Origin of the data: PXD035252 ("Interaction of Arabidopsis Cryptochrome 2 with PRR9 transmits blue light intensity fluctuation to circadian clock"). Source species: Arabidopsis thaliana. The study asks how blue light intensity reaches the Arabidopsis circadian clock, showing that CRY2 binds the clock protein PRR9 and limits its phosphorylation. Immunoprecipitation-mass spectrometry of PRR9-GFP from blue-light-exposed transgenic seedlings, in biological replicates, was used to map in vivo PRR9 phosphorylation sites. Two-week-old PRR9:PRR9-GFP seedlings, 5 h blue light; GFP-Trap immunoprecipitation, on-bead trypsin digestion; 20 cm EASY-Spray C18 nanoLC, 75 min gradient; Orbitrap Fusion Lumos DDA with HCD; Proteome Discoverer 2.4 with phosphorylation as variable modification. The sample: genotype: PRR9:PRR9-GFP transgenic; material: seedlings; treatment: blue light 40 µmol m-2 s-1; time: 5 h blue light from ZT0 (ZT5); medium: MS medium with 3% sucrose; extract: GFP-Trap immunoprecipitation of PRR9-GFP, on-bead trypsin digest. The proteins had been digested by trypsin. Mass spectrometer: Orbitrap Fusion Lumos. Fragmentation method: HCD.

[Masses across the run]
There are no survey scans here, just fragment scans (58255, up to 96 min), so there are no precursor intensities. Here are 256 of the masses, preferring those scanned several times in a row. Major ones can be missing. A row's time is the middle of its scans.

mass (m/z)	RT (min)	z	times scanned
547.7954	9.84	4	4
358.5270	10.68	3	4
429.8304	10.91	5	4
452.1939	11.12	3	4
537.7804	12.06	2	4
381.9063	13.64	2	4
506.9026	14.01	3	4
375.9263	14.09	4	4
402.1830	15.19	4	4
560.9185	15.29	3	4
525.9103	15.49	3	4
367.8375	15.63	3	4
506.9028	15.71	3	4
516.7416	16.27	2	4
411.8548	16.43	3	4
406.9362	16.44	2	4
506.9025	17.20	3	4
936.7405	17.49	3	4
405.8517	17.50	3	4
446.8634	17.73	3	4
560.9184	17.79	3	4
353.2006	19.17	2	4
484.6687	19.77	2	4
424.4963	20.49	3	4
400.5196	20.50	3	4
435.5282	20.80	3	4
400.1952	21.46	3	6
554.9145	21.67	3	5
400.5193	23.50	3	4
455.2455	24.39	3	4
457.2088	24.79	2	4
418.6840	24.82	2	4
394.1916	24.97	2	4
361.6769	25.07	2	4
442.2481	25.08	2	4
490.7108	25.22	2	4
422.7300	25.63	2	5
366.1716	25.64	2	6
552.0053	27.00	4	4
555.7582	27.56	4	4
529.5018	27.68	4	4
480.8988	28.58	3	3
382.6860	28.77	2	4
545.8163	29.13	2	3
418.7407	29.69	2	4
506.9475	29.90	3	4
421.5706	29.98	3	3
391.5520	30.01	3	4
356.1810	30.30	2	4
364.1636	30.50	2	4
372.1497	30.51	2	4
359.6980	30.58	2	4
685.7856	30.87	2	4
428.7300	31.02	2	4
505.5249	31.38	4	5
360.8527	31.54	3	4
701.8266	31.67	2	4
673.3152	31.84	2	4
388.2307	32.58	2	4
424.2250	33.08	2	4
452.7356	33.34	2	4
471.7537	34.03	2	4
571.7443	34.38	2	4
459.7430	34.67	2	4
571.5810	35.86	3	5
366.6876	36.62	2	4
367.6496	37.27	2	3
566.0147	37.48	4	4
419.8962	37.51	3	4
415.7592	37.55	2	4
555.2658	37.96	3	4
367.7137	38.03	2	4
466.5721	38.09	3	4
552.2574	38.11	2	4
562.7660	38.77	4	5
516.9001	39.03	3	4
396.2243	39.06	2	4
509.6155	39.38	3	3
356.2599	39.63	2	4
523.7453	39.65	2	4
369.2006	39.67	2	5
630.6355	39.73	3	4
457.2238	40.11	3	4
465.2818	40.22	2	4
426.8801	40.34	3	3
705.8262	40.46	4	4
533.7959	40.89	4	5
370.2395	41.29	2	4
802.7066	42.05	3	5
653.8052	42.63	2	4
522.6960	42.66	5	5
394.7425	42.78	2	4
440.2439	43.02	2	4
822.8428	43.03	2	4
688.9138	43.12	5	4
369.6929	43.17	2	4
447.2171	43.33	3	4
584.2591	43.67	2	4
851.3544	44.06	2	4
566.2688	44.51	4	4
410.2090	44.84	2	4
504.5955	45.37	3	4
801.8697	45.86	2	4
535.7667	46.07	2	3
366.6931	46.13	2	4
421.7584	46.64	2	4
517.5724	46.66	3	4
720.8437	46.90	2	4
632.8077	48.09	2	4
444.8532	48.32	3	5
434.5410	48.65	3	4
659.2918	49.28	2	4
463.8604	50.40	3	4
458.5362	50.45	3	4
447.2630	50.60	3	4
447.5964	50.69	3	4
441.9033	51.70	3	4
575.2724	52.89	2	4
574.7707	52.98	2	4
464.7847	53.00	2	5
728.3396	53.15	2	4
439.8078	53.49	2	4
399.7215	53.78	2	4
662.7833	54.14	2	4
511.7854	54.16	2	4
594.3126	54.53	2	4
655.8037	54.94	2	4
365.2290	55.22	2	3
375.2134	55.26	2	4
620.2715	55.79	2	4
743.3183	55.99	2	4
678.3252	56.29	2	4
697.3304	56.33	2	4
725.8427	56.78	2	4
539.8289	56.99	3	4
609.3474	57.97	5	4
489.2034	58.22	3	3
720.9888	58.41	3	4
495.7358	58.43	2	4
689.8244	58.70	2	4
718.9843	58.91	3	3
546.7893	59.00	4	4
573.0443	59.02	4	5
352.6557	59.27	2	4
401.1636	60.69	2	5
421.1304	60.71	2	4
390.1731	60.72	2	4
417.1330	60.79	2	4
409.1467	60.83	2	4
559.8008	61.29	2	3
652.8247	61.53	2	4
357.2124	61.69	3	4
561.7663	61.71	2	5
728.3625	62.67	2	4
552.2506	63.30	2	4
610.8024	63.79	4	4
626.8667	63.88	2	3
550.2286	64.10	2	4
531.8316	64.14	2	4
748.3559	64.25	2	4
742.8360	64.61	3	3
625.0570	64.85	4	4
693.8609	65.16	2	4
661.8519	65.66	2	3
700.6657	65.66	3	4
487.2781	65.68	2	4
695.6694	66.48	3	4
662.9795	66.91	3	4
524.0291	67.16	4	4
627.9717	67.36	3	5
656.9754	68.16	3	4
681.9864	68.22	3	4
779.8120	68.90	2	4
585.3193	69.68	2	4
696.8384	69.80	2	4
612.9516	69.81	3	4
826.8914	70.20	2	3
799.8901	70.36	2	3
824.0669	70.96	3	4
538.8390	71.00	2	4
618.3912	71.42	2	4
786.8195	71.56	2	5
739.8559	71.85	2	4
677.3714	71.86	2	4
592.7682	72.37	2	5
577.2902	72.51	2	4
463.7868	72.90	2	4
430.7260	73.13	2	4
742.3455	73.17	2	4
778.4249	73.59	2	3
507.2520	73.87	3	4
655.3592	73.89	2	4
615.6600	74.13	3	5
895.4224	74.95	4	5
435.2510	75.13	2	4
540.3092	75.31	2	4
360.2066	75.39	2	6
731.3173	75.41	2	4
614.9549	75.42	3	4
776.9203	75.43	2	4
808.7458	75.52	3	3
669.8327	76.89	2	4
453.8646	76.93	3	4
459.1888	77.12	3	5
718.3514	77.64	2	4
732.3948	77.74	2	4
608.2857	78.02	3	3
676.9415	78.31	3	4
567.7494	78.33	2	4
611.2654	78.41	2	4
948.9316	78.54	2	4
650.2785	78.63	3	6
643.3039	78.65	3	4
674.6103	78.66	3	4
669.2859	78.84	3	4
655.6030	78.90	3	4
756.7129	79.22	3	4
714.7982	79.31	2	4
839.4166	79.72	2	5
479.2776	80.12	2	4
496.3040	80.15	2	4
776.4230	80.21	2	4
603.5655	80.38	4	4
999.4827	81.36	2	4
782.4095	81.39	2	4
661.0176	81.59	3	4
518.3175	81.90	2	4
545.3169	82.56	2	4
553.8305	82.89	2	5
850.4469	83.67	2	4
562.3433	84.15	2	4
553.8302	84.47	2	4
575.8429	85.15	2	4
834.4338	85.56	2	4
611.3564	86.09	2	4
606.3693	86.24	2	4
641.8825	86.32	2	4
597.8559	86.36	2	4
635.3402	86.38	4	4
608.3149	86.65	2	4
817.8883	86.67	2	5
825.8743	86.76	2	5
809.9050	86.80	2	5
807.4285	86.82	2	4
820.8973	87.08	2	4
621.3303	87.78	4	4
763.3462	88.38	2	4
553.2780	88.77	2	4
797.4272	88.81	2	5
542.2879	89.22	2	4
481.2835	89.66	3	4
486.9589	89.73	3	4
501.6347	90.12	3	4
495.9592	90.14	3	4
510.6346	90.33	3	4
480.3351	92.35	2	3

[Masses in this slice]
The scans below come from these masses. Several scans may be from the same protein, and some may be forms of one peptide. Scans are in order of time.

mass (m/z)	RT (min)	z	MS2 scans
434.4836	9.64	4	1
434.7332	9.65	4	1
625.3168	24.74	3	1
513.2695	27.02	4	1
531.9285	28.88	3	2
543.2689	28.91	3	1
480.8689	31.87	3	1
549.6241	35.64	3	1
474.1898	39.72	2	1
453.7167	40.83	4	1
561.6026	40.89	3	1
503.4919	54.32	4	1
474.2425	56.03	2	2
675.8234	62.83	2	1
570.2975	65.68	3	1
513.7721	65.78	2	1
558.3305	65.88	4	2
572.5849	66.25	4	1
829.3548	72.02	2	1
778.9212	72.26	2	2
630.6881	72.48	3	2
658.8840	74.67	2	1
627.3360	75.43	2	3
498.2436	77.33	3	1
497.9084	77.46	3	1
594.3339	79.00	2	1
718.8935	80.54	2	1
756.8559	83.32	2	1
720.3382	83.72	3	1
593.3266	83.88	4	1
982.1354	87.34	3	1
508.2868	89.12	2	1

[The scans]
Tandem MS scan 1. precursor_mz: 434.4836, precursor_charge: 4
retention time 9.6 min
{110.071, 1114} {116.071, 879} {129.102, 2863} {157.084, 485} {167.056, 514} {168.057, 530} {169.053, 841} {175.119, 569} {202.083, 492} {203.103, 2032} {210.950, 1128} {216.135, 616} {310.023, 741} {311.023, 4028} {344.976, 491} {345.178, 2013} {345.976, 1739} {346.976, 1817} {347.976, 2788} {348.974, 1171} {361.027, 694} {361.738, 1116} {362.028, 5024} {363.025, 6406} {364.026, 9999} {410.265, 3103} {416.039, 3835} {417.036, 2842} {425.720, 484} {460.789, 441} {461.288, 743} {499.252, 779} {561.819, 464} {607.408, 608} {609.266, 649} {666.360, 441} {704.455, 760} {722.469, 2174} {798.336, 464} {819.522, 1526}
What each peak is: 116.071 [y1 +P] | 722.469 [y6] | 361.738 [y6++] | 819.522 [y7 +P] | 410.265 [y7++] | 460.789 [y8++ +T] | 561.819 [y10++ +SD] | 216.135 [b2 +KS] | 345.178 [b3 +E] | 499.252 [b5 +PG] | 798.336 [b8-NH3]
Hits:
* KSEPGNSDTPPKRPKP (0.99)

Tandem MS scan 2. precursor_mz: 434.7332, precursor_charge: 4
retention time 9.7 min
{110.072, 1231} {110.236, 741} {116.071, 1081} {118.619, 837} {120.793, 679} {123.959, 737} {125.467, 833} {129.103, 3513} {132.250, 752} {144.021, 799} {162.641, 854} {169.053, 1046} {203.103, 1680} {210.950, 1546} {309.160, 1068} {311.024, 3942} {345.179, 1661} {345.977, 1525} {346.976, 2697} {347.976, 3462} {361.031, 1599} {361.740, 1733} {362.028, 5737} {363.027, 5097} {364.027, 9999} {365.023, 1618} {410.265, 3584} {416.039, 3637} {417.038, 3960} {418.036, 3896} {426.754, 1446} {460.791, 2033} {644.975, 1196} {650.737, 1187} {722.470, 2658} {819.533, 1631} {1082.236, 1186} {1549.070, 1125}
What each peak is: 116.071 [y1 +P] | 722.470 [y6] | 361.740 [y6++] | 819.533 [y7 +P] | 410.265 [y7++] | 460.791 [y8++ +T] | 345.179 [b3 +KSE]
Hits:
* KSEPGNSDTPPKRPKP selected as M+1 (0.90)

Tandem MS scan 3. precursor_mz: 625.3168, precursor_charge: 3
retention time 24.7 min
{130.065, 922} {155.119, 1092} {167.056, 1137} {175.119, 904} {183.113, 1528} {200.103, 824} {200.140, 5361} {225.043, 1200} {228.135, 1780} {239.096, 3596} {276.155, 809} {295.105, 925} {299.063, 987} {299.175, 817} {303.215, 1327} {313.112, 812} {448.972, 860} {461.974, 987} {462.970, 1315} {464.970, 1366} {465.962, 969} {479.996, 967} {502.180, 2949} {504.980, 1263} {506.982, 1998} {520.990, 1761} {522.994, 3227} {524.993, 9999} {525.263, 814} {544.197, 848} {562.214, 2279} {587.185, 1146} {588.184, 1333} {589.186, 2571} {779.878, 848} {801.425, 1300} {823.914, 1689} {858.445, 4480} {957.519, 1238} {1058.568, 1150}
What each peak is: 303.215 [y2 +RK] | 801.425 [y8] | 858.445 [y9 +G] | 957.519 [y10 +V] | 1058.568 [y11 +T] | 823.914 [y17++] | 228.135 [b2 +NL] | 299.175 [b3 +A] | 779.878 [y16-NH3++] | 200.140 [a2]
Hits:
* NLAQSNSTTVGGTGPADRK (0.90)

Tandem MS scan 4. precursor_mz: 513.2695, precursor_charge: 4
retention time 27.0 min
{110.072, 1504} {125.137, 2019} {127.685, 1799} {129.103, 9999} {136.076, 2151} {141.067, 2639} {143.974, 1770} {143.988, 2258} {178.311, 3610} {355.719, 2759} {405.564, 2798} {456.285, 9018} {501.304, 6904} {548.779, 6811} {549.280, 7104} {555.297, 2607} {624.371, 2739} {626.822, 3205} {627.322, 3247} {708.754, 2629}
What each peak is: 501.304 [y4] | 548.779 [y10++] | 626.822 [y12++ +GV] | 456.285 [b4] | 624.371 [b6 +PA] | 129.103 [y1-H2O] | 110.072 [immonium H] | 549.280 [y10++ M+1] | 627.322 [y12++ M+1]
Hits:
* KVDLPASSGVANGESHPEKK (0.90)

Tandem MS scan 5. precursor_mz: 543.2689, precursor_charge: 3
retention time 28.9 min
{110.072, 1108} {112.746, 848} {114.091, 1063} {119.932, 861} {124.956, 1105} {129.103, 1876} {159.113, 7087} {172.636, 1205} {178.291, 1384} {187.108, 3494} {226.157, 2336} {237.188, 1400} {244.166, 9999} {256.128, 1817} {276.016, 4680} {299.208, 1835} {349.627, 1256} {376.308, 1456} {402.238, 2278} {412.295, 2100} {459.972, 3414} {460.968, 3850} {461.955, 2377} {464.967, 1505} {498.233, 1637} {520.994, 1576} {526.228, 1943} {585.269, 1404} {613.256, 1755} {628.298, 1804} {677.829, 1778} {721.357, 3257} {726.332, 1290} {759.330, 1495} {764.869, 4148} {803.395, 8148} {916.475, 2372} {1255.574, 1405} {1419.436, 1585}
What each peak is: 244.166 [y2 +PK] | 402.238 [y4 +SA] | 803.395 [y8] | 916.475 [y9 +I] | 1255.574 [y12 +SDH] | 628.298 [y12++] | 677.829 [y13++ +V] | 721.357 [y14++ +S] | 764.869 [y15++ +S] | 187.108 [b2 +VS] | 129.103 [y1-H2O] | 226.157 [y2-H2O] | 256.128 [b3-H2O] | 159.113 [a2] | 110.072 [immonium H]
Hits:
* VSSVSDHIGTQDSAPK (0.99)

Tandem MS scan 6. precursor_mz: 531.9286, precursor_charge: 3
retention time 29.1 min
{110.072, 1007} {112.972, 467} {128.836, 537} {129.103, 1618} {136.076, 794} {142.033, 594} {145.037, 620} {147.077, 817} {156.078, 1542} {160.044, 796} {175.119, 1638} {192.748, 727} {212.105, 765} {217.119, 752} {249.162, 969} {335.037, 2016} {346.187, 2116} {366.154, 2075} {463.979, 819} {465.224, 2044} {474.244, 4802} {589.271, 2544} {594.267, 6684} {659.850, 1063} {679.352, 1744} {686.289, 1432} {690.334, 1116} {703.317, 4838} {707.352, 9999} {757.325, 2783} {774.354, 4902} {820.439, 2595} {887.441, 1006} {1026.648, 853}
What each peak is: 175.119 [y1 +R] | 346.187 [y3 +GN] | 474.244 [y4 +Q] | 589.271 [y5 +D] | 703.317 [y6 +N] | 774.354 [y7 +A] | 887.441 [y8 +I] | 366.154 [b3 +[Carbamidomethyl]-NGH] | 465.224 [b4 +V] | 594.267 [b5 +E] | 707.352 [b6 +I] | 820.439 [b7 +I] | 686.289 [y6-NH3] | 757.325 [y7-NH3] | 690.334 [b6-NH3] | 110.072 [immonium H]
Hits:
* [Carbamidomethyl]-NGHVEIIANDQGNR (0.50)
* NGH[Carbamidomethyl]VEIIANDQGNR (0.20)

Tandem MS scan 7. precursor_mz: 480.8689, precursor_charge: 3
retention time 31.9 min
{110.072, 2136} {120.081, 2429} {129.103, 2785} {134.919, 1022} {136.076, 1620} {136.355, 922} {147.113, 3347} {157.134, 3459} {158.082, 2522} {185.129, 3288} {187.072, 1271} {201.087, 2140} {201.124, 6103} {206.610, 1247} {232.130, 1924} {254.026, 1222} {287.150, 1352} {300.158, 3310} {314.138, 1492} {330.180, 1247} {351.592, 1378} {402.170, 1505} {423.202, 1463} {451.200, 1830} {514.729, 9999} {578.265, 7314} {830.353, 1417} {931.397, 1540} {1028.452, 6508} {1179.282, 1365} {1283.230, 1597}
What each peak is: none made
Hits: none found

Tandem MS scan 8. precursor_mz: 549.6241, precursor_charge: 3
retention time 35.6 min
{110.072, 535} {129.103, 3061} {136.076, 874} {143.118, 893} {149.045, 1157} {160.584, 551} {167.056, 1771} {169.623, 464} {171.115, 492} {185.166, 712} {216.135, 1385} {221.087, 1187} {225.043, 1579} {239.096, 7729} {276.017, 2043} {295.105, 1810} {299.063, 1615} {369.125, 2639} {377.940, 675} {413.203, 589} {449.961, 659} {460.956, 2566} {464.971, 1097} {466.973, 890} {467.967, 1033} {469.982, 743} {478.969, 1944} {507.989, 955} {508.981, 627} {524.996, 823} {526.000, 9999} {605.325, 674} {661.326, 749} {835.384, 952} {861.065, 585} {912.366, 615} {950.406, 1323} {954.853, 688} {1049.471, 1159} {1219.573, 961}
What each peak is: 605.325 [y6] | 835.384 [y8 +DD] | 950.406 [y9 +D] | 1049.471 [y10 +V] | 1219.573 [y12 +GI] | 216.135 [b2 +SK] | 129.103 [y1-H2O]
Hits:
* SKLVGIVDDDGGKESK (0.90)

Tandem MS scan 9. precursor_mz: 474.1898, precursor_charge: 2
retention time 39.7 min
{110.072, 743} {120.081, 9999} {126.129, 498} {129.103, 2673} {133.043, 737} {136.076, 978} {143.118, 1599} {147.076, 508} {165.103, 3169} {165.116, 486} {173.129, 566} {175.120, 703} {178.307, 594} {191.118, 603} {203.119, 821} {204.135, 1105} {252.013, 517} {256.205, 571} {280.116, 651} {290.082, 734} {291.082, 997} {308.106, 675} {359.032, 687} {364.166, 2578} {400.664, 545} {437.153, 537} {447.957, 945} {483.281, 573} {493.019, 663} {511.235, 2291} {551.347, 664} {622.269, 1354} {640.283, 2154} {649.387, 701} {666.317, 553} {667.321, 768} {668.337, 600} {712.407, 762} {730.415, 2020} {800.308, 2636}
What each peak is: 204.135 [y2 +GK] | 364.166 [y3 +C[Carbamidomethyl]] | 511.235 [y4 +F] | 640.283 [y5 +E] | 800.308 [y6 +C[Carbamidomethyl]] | 400.664 [y6++] | 308.106 [b2 +FC[Carbamidomethyl]] | 437.153 [b3 +E] | 129.103 [y1-H2O] | 622.269 [y5-H2O] | 280.116 [a2] | 290.082 [int C[Carbamidomethyl]E] | 120.081 [immonium F] | 133.043 [immonium C(cam)]
Hits:
* FC[Carbamidomethyl]EFC[Carbamidomethyl]GK (0.99)

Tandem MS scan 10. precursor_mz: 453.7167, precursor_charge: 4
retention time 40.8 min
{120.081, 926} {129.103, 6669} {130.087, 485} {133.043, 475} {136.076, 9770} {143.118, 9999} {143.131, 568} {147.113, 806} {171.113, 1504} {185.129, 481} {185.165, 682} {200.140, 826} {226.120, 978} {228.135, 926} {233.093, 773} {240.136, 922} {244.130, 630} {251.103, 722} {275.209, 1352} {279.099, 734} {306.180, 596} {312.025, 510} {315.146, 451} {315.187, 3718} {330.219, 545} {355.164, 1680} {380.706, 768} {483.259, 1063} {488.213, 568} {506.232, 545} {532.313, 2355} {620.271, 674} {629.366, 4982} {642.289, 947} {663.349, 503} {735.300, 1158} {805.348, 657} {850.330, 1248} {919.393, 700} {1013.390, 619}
What each peak is: 147.113 [y1 +K] | 275.209 [y2 +K] | 532.313 [y5 +GAE] | 629.366 [y6 +P] | 315.187 [y6++] | 171.113 [b2 +GI] | 129.103 [y1-H2O] | 130.087 [y1-NH3] | 143.118 [a2] | 306.180 [a3] | 226.120 [int PGA] | 244.130 [int DK] | 251.103 [int YD-CO] | 279.099 [int YD] | 355.164 [int PGAE] | 483.259 [int PGAEK] | 120.081 [immonium F] | 136.076 [immonium Y]
Hits:
* GIYDDKFNDDPGAEKK (0.90)

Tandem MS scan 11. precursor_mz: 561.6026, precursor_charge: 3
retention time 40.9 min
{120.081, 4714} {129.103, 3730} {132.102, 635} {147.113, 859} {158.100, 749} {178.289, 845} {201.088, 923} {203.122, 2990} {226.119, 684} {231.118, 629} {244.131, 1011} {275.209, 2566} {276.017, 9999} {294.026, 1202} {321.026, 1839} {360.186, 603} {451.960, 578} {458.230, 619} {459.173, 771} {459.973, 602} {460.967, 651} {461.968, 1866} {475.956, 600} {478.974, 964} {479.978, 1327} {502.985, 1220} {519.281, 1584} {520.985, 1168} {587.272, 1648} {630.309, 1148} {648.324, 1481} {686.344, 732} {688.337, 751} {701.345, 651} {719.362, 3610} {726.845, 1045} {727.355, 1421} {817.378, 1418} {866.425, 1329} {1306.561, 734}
What each peak is: 147.113 [y1 +K] | 275.209 [y2 +K] | 519.281 [y4 +ED] | 648.324 [y5 +E] | 719.362 [y6 +A] | 360.186 [y6++] | 866.425 [y7 +F] | 726.845 [y12++] | 231.118 [b2 +MV] | 688.337 [b6] | 817.378 [b7 +E] | 129.103 [y1-H2O] | 630.309 [y5-H2O] | 701.345 [y6-H2O] | 203.122 [a2] | 201.088 [int EA] | 244.131 [int DK] | 458.230 [int KEAE] | 459.173 [int EAEE] | 120.081 [immonium F]
Hits:
* MVKEAEEFAEEDKK (0.99)

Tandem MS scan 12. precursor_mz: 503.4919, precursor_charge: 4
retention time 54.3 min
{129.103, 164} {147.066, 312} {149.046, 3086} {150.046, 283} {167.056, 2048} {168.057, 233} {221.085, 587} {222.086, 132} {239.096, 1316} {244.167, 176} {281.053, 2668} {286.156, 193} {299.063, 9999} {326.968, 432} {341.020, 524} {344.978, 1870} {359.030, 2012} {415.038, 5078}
What each peak is: 244.167 [y2 +PK] | 286.156 [b2 +VW] | 129.103 [y1-H2O]
Hits:
* VWFQC[Carbamidomethyl]EDC[Carbamidomethyl]GESLKKPK (0.60)

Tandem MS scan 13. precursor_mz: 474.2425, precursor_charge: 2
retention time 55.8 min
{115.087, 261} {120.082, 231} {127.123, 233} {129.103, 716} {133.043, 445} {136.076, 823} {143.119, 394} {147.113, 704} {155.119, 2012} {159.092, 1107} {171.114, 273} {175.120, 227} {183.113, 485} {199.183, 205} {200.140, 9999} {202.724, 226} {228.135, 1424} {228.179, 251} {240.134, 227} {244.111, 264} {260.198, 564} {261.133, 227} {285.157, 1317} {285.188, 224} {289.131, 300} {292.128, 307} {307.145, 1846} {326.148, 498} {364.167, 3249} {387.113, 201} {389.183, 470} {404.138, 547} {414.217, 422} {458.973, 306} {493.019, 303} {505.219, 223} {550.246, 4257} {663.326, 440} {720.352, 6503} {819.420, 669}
What each peak is: 147.113 [y1 +K] | 307.145 [y2 +C[Carbamidomethyl]] | 364.167 [y3 +G] | 550.246 [y4 +W] | 663.326 [y5 +I] | 720.352 [y6 +G] | 819.420 [y7 +V] | 228.135 [b2 +[Carbamidomethyl]-AV] | 285.157 [b3 +G] | 129.103 [y1-H2O] | 200.140 [a2] | 143.119 [int GI-CO] | 171.114 [int GI] | 244.111 [int WG] | 404.138 [int WGC[Carbamidomethyl]] | 414.217 [int GIWG] | 133.043 [immonium C(cam)] | 159.092 [immonium W]
Hits:
* [Carbamidomethyl]-AVGIWGC[Carbamidomethyl]K (0.85)

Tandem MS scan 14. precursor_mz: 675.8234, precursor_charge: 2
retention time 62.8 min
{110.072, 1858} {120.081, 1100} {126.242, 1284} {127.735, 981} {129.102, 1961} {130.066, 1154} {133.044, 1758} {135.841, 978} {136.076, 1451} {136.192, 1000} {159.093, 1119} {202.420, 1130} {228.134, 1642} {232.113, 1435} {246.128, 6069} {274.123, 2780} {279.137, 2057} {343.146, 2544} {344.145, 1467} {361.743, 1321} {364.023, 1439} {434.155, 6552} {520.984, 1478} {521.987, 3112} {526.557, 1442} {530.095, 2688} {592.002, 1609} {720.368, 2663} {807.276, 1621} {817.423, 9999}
What each peak is: 720.368 [y7] | 817.423 [y8 +P] | 274.123 [b2 +C[Carbamidomethyl]L] | 434.155 [b3 +C[Carbamidomethyl]] | 129.102 [y1-H2O] | 133.044 [a1] | 246.128 [a2] | 120.081 [immonium F]
Hits:
* C[Carbamidomethyl]LC[Carbamidomethyl]VPPGTFGNK selected as M+1 (0.80)

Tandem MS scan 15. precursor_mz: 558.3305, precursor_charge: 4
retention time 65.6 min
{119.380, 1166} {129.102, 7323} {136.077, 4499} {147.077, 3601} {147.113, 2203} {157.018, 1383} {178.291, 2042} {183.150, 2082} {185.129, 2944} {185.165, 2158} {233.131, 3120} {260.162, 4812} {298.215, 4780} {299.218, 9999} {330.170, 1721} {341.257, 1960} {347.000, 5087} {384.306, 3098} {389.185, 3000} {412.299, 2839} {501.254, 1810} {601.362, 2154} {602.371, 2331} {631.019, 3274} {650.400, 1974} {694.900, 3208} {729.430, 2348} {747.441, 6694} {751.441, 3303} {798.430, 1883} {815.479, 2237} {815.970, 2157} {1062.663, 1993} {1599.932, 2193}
What each peak is: 147.113 [y1 +K] | 747.441 [y6] | 694.900 [y12++] | 751.441 [y13++ +I] | 815.479 [y14++ +Q] | 341.257 [b3 +KLV] | 729.430 [b6 +PYQ] | 129.102 [y1-H2O] | 389.185 [int PYQ] | 136.077 [immonium Y]
Hits:
* KLVPYQIVNKDGKPYIQVK (0.90)

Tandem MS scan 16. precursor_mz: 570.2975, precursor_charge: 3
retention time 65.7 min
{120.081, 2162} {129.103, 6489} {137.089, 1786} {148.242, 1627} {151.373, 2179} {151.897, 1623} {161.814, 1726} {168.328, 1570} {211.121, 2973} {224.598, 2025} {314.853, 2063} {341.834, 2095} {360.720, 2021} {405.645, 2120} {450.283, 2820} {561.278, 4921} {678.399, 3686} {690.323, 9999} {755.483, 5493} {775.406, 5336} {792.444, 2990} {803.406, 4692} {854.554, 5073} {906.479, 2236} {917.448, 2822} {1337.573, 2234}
What each peak is: 450.283 [y3 +FRK] | 678.399 [y5 +DL] | 792.444 [y6 +N] | 906.479 [y7 +N] | 561.278 [b4] | 690.323 [b5 +E] | 803.406 [b6 +L] | 917.448 [b7 +N] | 129.103 [y1-H2O] | 775.406 [y6-NH3] | 120.081 [immonium F]
Hits:
* [Carbamidomethyl]-ARFEELNNDLFRK (0.45)
* ARFE[Carbamidomethyl]ELNNDLFRK (0.20)

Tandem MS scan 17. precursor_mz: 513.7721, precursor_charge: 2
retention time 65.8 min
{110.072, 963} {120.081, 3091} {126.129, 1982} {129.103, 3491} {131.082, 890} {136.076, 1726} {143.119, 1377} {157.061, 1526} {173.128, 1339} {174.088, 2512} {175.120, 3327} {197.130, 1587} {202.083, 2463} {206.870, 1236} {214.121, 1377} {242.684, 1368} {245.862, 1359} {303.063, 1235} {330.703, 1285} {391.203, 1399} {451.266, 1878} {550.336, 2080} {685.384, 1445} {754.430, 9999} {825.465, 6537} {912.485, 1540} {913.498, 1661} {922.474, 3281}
What each peak is: 175.120 [y1 +R] | 451.266 [y3 +YL] | 550.336 [y4 +V] | 754.430 [y6 +GF] | 825.465 [y7 +A] | 202.083 [b2 +NS] | 174.088 [a2] | 120.081 [immonium F] | 136.076 [immonium Y]
Hits:
* NSAGFVYLR (0.99)

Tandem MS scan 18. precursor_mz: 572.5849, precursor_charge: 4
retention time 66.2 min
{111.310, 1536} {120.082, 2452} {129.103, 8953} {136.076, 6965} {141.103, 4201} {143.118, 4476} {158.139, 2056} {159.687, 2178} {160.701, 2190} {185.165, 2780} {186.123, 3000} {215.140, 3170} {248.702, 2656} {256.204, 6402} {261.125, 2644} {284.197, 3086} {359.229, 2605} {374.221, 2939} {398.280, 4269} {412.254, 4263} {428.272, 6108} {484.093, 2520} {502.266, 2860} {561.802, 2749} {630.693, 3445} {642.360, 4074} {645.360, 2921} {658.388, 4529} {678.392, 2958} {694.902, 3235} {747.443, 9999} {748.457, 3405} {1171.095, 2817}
What each peak is: 747.443 [y6] | 374.221 [y6++] | 645.360 [y11++] | 694.902 [y12++ +V] | 630.693 [y16+++] | 186.123 [b1 +[Carbamidomethyl]-K] | 398.280 [b3 +LV] | 658.388 [b5 +PY] | 678.392 [b11++] | 129.103 [y1-H2O] | 141.103 [b2-H2O++] | 502.266 [int PYQI] | 136.076 [immonium Y]
Hits:
* [Carbamidomethyl]-KLVPYQIVNKDGKPYIQVK (0.35)

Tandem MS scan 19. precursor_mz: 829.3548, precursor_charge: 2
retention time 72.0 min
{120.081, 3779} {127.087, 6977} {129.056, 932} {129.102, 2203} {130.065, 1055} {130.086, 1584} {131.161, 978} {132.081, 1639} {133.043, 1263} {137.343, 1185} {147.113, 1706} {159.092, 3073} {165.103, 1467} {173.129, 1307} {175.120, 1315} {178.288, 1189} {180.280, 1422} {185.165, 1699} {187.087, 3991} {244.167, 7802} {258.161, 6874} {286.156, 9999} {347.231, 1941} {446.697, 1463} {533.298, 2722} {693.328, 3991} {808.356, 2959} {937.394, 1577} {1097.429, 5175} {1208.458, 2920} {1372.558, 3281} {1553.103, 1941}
What each peak is: 147.113 [y1 +K] | 347.231 [y3 +SL] | 533.298 [y5 +GE] | 693.328 [y6 +C[Carbamidomethyl]] | 808.356 [y7 +D] | 937.394 [y8 +E] | 1097.429 [y9 +C[Carbamidomethyl]] | 1372.558 [y11 +FQ] | 286.156 [b2 +VW] | 129.102 [y1-H2O] | 130.086 [y1-NH3] | 1208.458 [y10-NH3] | 258.161 [a2] | 120.081 [immonium F] | 133.043 [immonium C(cam)] | 159.092 [immonium W]
Hits:
* VWFQC[Carbamidomethyl]EDC[Carbamidomethyl]GESLK (0.99)

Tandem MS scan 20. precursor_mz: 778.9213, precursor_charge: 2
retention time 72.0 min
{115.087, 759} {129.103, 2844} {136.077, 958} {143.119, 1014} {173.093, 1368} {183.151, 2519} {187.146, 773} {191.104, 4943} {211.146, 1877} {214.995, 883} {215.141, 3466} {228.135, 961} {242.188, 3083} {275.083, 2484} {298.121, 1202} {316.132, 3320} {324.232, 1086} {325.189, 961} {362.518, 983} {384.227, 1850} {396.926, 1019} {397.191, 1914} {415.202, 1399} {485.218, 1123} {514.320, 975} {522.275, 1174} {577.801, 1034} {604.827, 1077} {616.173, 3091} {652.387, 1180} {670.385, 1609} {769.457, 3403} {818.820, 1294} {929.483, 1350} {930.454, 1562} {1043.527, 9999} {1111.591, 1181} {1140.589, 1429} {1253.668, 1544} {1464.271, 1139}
What each peak is: 191.104 [y2 +TA] | 242.188 [b2 +LK] | 670.385 [b6] | 769.457 [b7 +V] | 929.483 [b8 +C[Carbamidomethyl]] | 1043.527 [b9 +N] | 522.275 [b9++] | 1140.589 [b10 +P] | 1253.668 [b11 +I] | 173.093 [y2-H2O] | 324.232 [int PII] | 325.189 [int NPI]
Hits:
* LKEVEAVC[Carbamidomethyl]NPIITA (0.99)

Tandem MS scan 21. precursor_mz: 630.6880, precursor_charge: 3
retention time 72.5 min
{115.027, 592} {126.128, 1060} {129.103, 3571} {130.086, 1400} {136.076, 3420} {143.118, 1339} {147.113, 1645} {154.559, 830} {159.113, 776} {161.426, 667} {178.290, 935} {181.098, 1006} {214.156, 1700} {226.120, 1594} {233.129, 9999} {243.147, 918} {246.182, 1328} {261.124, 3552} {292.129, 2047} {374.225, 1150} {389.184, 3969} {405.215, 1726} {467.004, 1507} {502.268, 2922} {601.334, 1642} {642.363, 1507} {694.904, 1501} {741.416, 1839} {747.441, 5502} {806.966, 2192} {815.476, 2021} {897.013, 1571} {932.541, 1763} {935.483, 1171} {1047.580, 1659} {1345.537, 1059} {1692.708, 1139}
Relative to scan 15, this peptide measures about 340.25 Da lighter. Shared peaks include scan 15's y1, y6, y12++ and y14++. Shifted by that mass: that scan's b6 to 389.184 (b3 here).
What each peak is: 147.113 [y1 +K] | 246.182 [y2 +V] | 747.441 [y6] | 374.225 [y6++] | 1047.580 [y9 +DGK] | 694.904 [y12++ +VNK] | 815.476 [y14++ +QI] | 897.013 [y15++ +Y] | 261.124 [b2 +PY] | 389.184 [b3 +Q] | 502.268 [b4 +I] | 601.334 [b5 +V] | 129.103 [y1-H2O] | 130.086 [y1-NH3] | 806.966 [y14-NH3++] | 233.129 [a2] | 243.147 [int NK] | 292.129 [int YQ] | 405.215 [int YQI] | 136.076 [immonium Y]
Hits:
* PYQIVNKDGKPYIQVK (0.99)

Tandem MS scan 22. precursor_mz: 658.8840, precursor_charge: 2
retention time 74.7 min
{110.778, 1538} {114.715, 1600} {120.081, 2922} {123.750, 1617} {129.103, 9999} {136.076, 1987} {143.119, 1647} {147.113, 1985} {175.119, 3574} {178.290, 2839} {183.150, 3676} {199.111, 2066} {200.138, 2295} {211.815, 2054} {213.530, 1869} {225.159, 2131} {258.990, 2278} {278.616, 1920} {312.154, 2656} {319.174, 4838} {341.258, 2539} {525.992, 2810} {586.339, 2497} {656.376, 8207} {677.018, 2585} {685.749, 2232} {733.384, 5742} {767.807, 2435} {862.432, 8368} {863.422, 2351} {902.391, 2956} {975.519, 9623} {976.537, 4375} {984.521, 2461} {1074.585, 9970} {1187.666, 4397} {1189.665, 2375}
What each peak is: 175.119 [y1 +R] | 319.174 [y3 +SG] | 733.384 [y7] | 862.432 [y8 +E] | 975.519 [y9 +L] | 1074.585 [y10 +V] | 1187.666 [y11 +L] | 341.258 [b3 +KLV] | 225.159 [b2-NH3]
Hits:
* KLVLESIVDSGR selected as M+1 (0.99)

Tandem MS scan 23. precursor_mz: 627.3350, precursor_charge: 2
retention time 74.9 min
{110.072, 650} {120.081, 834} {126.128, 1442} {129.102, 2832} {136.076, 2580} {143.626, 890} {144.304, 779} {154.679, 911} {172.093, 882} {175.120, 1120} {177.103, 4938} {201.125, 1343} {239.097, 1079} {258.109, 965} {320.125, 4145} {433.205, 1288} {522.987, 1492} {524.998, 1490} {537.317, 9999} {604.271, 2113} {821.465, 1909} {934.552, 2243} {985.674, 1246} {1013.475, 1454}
What each peak is: 175.120 [y1 +R] | 537.317 [y5] | 821.465 [y8 +NGI] | 934.552 [y9 +L] | 320.125 [b2 +[Carbamidomethyl]-FD] | 433.205 [b3 +L] | 604.271 [b5 +NG] | 177.103 [a1] | 120.081 [immonium F]
Hits:
* [Carbamidomethyl]-FDLNGIPPAPR (0.75)

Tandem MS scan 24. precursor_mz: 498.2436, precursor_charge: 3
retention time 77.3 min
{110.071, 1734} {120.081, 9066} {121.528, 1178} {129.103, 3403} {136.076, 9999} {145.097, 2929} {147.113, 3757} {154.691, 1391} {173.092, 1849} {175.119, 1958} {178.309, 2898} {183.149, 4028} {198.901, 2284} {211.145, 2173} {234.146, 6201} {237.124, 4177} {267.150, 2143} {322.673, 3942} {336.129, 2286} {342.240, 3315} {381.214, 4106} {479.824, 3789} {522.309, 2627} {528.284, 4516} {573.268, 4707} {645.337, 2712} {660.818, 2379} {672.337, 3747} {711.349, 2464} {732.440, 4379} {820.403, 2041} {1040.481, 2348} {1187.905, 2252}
What each peak is: 147.113 [y1 +K] | 234.146 [y2 +S] | 381.214 [y3 +F] | 528.284 [y4 +F] | 820.403 [y6 +YE] | 173.092 [b2 +AT] | 573.268 [b5 +ERD] | 672.337 [b6 +V] | 129.103 [y1-H2O] | 145.097 [a2] | 120.081 [immonium F] | 136.076 [immonium Y]
Hits:
* ATERDVYEFFSK selected as M+1 (0.99)

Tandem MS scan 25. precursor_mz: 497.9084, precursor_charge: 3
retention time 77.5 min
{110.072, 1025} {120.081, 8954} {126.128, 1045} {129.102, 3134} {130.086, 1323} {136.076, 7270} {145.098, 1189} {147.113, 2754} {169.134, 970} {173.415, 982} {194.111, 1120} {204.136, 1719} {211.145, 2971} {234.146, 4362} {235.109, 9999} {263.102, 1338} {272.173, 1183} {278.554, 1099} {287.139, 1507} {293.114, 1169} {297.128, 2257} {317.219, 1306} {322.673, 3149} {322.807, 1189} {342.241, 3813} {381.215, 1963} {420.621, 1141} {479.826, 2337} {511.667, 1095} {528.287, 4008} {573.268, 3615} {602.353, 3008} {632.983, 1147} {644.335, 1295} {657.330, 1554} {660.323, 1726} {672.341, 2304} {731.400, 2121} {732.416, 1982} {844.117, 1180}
What each peak is: 147.113 [y1 +K] | 234.146 [y2 +S] | 381.215 [y3 +F] | 528.287 [y4 +F] | 657.330 [y5 +E] | 660.323 [y10++] | 573.268 [b5] | 287.139 [b5++] | 672.341 [b6 +V] | 129.102 [y1-H2O] | 130.086 [y1-NH3] | 145.098 [a2] | 235.109 [int FS] | 293.114 [int YE] | 120.081 [immonium F] | 136.076 [immonium Y]
Hits:
* ATERDVYEFFSK (0.99)

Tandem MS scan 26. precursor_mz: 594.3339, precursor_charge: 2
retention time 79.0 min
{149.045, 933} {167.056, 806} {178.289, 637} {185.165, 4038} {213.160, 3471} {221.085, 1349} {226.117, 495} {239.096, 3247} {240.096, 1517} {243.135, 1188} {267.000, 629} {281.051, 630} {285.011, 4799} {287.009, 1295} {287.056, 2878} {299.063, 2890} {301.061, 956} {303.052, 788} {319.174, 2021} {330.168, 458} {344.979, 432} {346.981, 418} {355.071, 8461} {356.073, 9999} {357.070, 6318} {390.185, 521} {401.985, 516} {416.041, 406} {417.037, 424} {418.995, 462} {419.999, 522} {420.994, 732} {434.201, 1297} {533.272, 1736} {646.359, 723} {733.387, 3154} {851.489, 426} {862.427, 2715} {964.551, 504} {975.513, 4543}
What each peak is: 319.174 [y3 +SGR] | 434.201 [y4 +D] | 533.272 [y5 +V] | 646.359 [y6 +I] | 733.387 [y7 +S] | 862.427 [y8 +E] | 975.513 [y9 +L] | 213.160 [b2 +LV] | 851.489 [b8-H2O] | 185.165 [a2] | 330.168 [int LES]
Hits:
* LVLESIVDSGR (0.99)

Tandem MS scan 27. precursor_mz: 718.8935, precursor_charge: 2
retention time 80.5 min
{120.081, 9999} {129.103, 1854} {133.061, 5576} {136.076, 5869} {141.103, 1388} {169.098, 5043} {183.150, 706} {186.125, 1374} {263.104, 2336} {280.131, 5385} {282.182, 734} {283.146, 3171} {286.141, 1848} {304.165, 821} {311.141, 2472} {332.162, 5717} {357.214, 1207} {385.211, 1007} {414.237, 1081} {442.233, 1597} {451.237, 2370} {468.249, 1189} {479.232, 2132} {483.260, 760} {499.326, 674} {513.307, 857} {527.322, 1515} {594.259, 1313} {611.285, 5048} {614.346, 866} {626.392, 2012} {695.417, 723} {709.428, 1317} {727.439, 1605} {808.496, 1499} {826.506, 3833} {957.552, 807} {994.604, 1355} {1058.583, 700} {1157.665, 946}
What each peak is: 133.061 [y1 +N] | 280.131 [y2 +F] | 611.285 [y5 +PAY] | 357.214 [b3 +IKD] | 527.322 [b5 +AV] | 626.392 [b6 +V] | 727.439 [b7 +T] | 826.506 [b8 +V] | 994.604 [b10 +PA] | 1157.665 [b11 +Y] | 263.104 [y2-NH3] | 594.259 [y5-NH3] | 709.428 [b7-H2O] | 808.496 [b8-H2O] | 499.326 [a5] | 141.103 [int PA-CO] | 169.098 [int PA] | 283.146 [int YF-CO] | 286.141 [int DAV] | 311.141 [int YF] | 332.162 [int PAY] | 385.211 [int DAVV] | 414.237 [int KDAV] | 479.232 [int PAYF] | 120.081 [immonium F] | 136.076 [immonium Y]
Hits:
* IKDAVVTVPAYFN (0.99)

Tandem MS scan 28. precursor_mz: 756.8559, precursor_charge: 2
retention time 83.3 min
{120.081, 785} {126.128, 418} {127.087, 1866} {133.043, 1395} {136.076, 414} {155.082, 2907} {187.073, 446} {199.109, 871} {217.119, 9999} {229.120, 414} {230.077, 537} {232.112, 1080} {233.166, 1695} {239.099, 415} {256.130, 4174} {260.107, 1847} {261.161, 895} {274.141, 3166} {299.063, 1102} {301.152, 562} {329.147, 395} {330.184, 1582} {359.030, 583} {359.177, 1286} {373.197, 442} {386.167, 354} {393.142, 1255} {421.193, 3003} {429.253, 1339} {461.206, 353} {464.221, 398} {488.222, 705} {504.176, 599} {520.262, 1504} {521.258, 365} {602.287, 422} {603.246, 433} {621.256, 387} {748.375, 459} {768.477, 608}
What each peak is: 217.119 [y2 +PT] | 274.141 [y3 +G] | 602.287 [y7] | 261.161 [b2 +FI] | 421.193 [b3 +C[Carbamidomethyl]] | 520.262 [b4 +V] | 748.375 [b6 +VE] | 199.109 [y2-H2O] | 256.130 [y3-H2O] | 233.166 [a2] | 127.087 [int GP-CO] | 155.082 [int GP] | 229.120 [int VE] | 230.077 [int GGD] | 232.112 [int C[Carbamidomethyl]V-CO] | 260.107 [int C[Carbamidomethyl]V] | 329.147 [int GGDV] | 359.177 [int C[Carbamidomethyl]VV] | 393.142 [int YGGD] | 488.222 [int C[Carbamidomethyl]VVE] | 120.081 [immonium F] | 133.043 [immonium C(cam)] | 136.076 [immonium Y]
Hits:
* FIC[Carbamidomethyl]VVEYGGDVGPT (0.99)

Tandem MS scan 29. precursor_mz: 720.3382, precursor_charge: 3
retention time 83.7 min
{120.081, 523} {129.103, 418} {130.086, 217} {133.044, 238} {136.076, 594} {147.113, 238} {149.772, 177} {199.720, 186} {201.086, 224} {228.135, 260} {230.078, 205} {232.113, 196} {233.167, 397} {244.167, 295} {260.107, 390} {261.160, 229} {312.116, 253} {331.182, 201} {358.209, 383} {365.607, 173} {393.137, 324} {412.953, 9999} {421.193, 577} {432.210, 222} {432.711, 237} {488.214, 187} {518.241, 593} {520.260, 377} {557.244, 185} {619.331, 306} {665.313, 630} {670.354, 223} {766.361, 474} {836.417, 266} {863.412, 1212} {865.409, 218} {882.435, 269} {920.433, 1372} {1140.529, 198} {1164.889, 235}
Against scan 28, the neutral mass is about 646.30 Da heavier. Shared peaks include scan 28's b2, b3 and b4. Moved by the same mass: that scan's y2 to 863.412 (y7 here), y3 to 920.433 (y8 here).
What each peak is: 147.113 [y1 +K] | 244.167 [y2 +P] | 358.209 [y3 +N] | 518.241 [y4 +C[Carbamidomethyl]] | 665.313 [y5 +F] | 766.361 [y6 +T] | 863.412 [y7 +P] | 432.210 [y7++] | 920.433 [y8 +G] | 261.160 [b2 +FI] | 421.193 [b3 +C[Carbamidomethyl]] | 520.260 [b4 +V] | 619.331 [b5 +V] | 129.103 [y1-H2O] | 130.086 [y1-NH3] | 233.167 [a2] | 230.078 [int GGD] | 120.081 [immonium F] | 133.044 [immonium C(cam)] | 136.076 [immonium Y] | 432.711 [y7++ M+1]
Hits:
* FIC[Carbamidomethyl]VVEYGGDVGPTFC[Carbamidomethyl]NPK (0.99)

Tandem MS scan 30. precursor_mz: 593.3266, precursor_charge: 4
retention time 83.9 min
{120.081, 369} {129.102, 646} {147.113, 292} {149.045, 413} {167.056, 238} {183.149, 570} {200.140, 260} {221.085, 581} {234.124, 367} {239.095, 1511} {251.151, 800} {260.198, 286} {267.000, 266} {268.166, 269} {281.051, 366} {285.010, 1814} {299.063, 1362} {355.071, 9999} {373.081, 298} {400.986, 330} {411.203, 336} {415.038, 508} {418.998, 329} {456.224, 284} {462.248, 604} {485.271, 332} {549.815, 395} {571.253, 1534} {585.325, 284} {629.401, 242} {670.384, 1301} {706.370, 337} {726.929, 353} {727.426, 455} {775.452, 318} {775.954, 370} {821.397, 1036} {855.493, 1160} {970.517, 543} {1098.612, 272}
What each peak is: 147.113 [y1 +K] | 260.198 [y2 +L] | 629.401 [y6] | 855.493 [y8 +PE] | 970.517 [y9 +D] | 1098.612 [y10 +K] | 549.815 [y10++] | 585.325 [y11++ +A] | 670.384 [y13++ +GL] | 726.929 [y14++ +L] | 775.452 [y15++ +P] | 251.151 [b2 +LH] | 462.248 [b5 +PGG] | 706.370 [b7 +PF] | 821.397 [b8 +D] | 411.203 [b8++] | 129.102 [y1-H2O] | 268.166 [int PLG] | 456.224 [int PGGPF] | 571.253 [int PGGPFD] | 120.081 [immonium F] | 727.426 [y14++ M+1] | 775.954 [y15++ M+1]
Hits:
* LHPGGPFDPLGLAKDPEQGALLK (0.99)

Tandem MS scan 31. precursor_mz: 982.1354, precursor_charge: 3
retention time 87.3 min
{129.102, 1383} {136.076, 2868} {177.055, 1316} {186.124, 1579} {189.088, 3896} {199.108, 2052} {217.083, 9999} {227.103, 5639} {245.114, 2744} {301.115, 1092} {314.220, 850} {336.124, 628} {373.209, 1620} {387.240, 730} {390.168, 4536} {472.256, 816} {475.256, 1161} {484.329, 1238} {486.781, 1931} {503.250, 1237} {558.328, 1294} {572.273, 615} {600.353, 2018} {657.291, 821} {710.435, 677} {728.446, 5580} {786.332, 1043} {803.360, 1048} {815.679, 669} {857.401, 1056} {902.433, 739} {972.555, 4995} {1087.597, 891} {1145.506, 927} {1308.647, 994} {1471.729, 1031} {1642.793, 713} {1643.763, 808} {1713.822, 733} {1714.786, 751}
What each peak is: 245.114 [y2 +PE] | 373.209 [y3 +K] | 558.328 [y5 +GK] | 972.555 [y9] | 486.781 [y9++] | 1087.597 [y10 +D] | 1642.793 [y15] | 1713.822 [y16 +A] | 857.401 [y16++] | 217.083 [b2 +SE] | 227.103 [y2-H2O] | 189.088 [a2] | 186.124 [int GK] | 301.115 [int NGE] | 314.220 [int GKK] | 390.168 [int PEY] | 472.256 [int PFGLG] | 503.250 [int IPEY] | 600.353 [int PFGLGK] | 136.076 [immonium Y]
Hits:
* SEIPEYLNGEVAGDYGYDPFGLGKKPE (0.90)

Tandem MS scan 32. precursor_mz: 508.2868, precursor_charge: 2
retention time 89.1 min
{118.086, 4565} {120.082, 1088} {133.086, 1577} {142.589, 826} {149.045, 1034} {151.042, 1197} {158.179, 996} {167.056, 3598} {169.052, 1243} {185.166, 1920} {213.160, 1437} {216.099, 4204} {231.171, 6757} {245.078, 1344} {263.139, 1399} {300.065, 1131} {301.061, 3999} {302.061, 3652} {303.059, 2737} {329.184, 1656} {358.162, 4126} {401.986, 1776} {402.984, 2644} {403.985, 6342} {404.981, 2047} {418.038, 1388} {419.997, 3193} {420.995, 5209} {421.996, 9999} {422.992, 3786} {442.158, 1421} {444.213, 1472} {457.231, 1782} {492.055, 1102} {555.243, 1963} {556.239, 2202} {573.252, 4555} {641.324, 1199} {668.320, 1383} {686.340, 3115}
What each peak is: 118.086 [y1 +V] | 231.171 [y2 +L] | 216.099 [b2 +SQ] | 329.184 [b3 +I] | 444.213 [b4 +D] | 573.252 [b5 +E] | 686.340 [b6 +I] | 213.160 [y2-H2O] | 555.243 [b5-H2O] | 556.239 [b5-NH3] | 668.320 [b6-H2O] | 358.162 [int IDE] | 457.231 [int DEIV]
Hits:
* SQIDEIVLV (0.99)

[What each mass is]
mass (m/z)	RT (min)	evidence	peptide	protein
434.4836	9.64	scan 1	KSEPGNSDTPPKRPKP	DOT2
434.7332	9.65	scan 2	KSEPGNSDTPPKRPKP selected as M+1	DOT2
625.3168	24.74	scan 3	NLAQSNSTTVGGTGPADRK	Splicing factor-like protein (Q9FIB8)
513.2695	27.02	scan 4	KVDLPASSGVANGESHPEKK	U1-type domain-containing protein (Q8LFS1)
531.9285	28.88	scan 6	[Carbamidomethyl]-NGHVEIIANDQGNR (uncertain)	BIP1 (or a close relative), if the peptide is right
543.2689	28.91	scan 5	VSSVSDHIGTQDSAPK	Splicing factor-like protein (Q9FIB8)
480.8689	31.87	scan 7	not assigned	-
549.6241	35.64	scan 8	SKLVGIVDDDGGKESK	DOT2
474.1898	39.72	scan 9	FC[Carbamidomethyl]EFC[Carbamidomethyl]GK	RPL37AC (or a close relative)
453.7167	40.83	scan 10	GIYDDKFNDDPGAEKK	DOT2
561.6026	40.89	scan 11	MVKEAEEFAEEDKK	BIP1 (or a close relative)
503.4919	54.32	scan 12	VWFQC[Carbamidomethyl]EDC[Carbamidomethyl]GESLKKPK (uncertain)	U1-type domain-containing protein (Q8LFS1), if the peptide is right
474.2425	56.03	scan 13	[Carbamidomethyl]-AVGIWGC[Carbamidomethyl]K	RPL37AC
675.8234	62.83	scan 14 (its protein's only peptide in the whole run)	C[Carbamidomethyl]LC[Carbamidomethyl]VPPGTFGNK selected as M+1 (uncertain)	GASA5, if the peptide is right (rests on one peptide)
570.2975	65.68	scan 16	[Carbamidomethyl]-ARFEELNNDLFRK (only a guess)	BIP1 (or a close relative), if the peptide is right
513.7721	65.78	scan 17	NSAGFVYLR	Splicing factor-like protein (Q9FIB8)
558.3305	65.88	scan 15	KLVPYQIVNKDGKPYIQVK	BIP1 (or a close relative)
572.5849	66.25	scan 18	[Carbamidomethyl]-KLVPYQIVNKDGKPYIQVK (only a guess)	BIP1 (or a close relative), if the peptide is right
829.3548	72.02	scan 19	VWFQC[Carbamidomethyl]EDC[Carbamidomethyl]GESLK	U1-type domain-containing protein (Q8LFS1)
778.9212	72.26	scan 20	LKEVEAVC[Carbamidomethyl]NPIITA	BIP1 (or a close relative)
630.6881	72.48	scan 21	PYQIVNKDGKPYIQVK	BIP1 (or a close relative)
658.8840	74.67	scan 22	KLVLESIVDSGR selected as M+1	U1-type domain-containing protein (Q8LFS1)
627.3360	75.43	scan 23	[Carbamidomethyl]-FDLNGIPPAPR (uncertain)	BIP1, if the peptide is right
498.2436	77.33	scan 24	ATERDVYEFFSK selected as M+1	Splicing factor-like protein (Q9FIB8)
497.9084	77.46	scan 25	ATERDVYEFFSK	Splicing factor-like protein (Q9FIB8)
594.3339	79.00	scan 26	LVLESIVDSGR	U1-type domain-containing protein (Q8LFS1)
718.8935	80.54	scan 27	IKDAVVTVPAYFN	BIP1 (or a close relative)
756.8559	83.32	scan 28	FIC[Carbamidomethyl]VVEYGGDVGPT	ATTI6
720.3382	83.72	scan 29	FIC[Carbamidomethyl]VVEYGGDVGPTFC[Carbamidomethyl]NPK	ATTI6
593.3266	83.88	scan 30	LHPGGPFDPLGLAKDPEQGALLK	LHCB5
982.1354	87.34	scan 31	SEIPEYLNGEVAGDYGYDPFGLGKKPE	LHCB5
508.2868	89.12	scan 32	SQIDEIVLV	BIP1 (or a close relative)

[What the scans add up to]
- Scans 1, 2, 8 and 10: 3 peptides of SART-1 family protein DOT2 (DOT2, Q9LFE0). These scans cover residues 310-325, 656-671 and 805-820 of its 820 residues.
- Scans 3, 5, 17, 24 and 25: 4 peptides of Splicing factor-like protein (Q9FIB8). These scans cover residues 179-190, 248-266, 339-354 and 479-487 of its 604 residues.
- Scans 4, 19, 22 and 26: 4 peptides of U1-type domain-containing protein (Q8LFS1). These scans cover residues 2-14, 156-175 and 232-243 of its 275 residues. Scan 12 may belong here too.
- Scans 9 and 13: 2 peptides of Large ribosomal subunit protein eL43y (RPL37AC, Q8RXU5). These scans cover residues 38-44 and 51-58 of its 92 residues. 1 of the peptides could also come from a close relative.
- Scans 11, 15, 20, 21, 27 and 32: 6 peptides of Heat shock 70 kDa protein BIP1 (BIP1, Q9LKR3). These scans cover residues 119-137, 171-183, 360-368, 549-562 and 628-641 of its 669 residues. Each could also come from a close relative. Scans 6, 16, 18 and 23 may belong here too.
- Scans 28 and 29: 2 peptides of Defensin-like protein 197 (ATTI6, O22869). These scans cover residues 31-49 of its 89 residues.
- Scans 30 and 31: 2 peptides of Chlorophyll a-b binding protein CP26, chloroplastic (LHCB5, Q9XF89). These scans cover residues 79-105 and 200-222 of its 280 residues.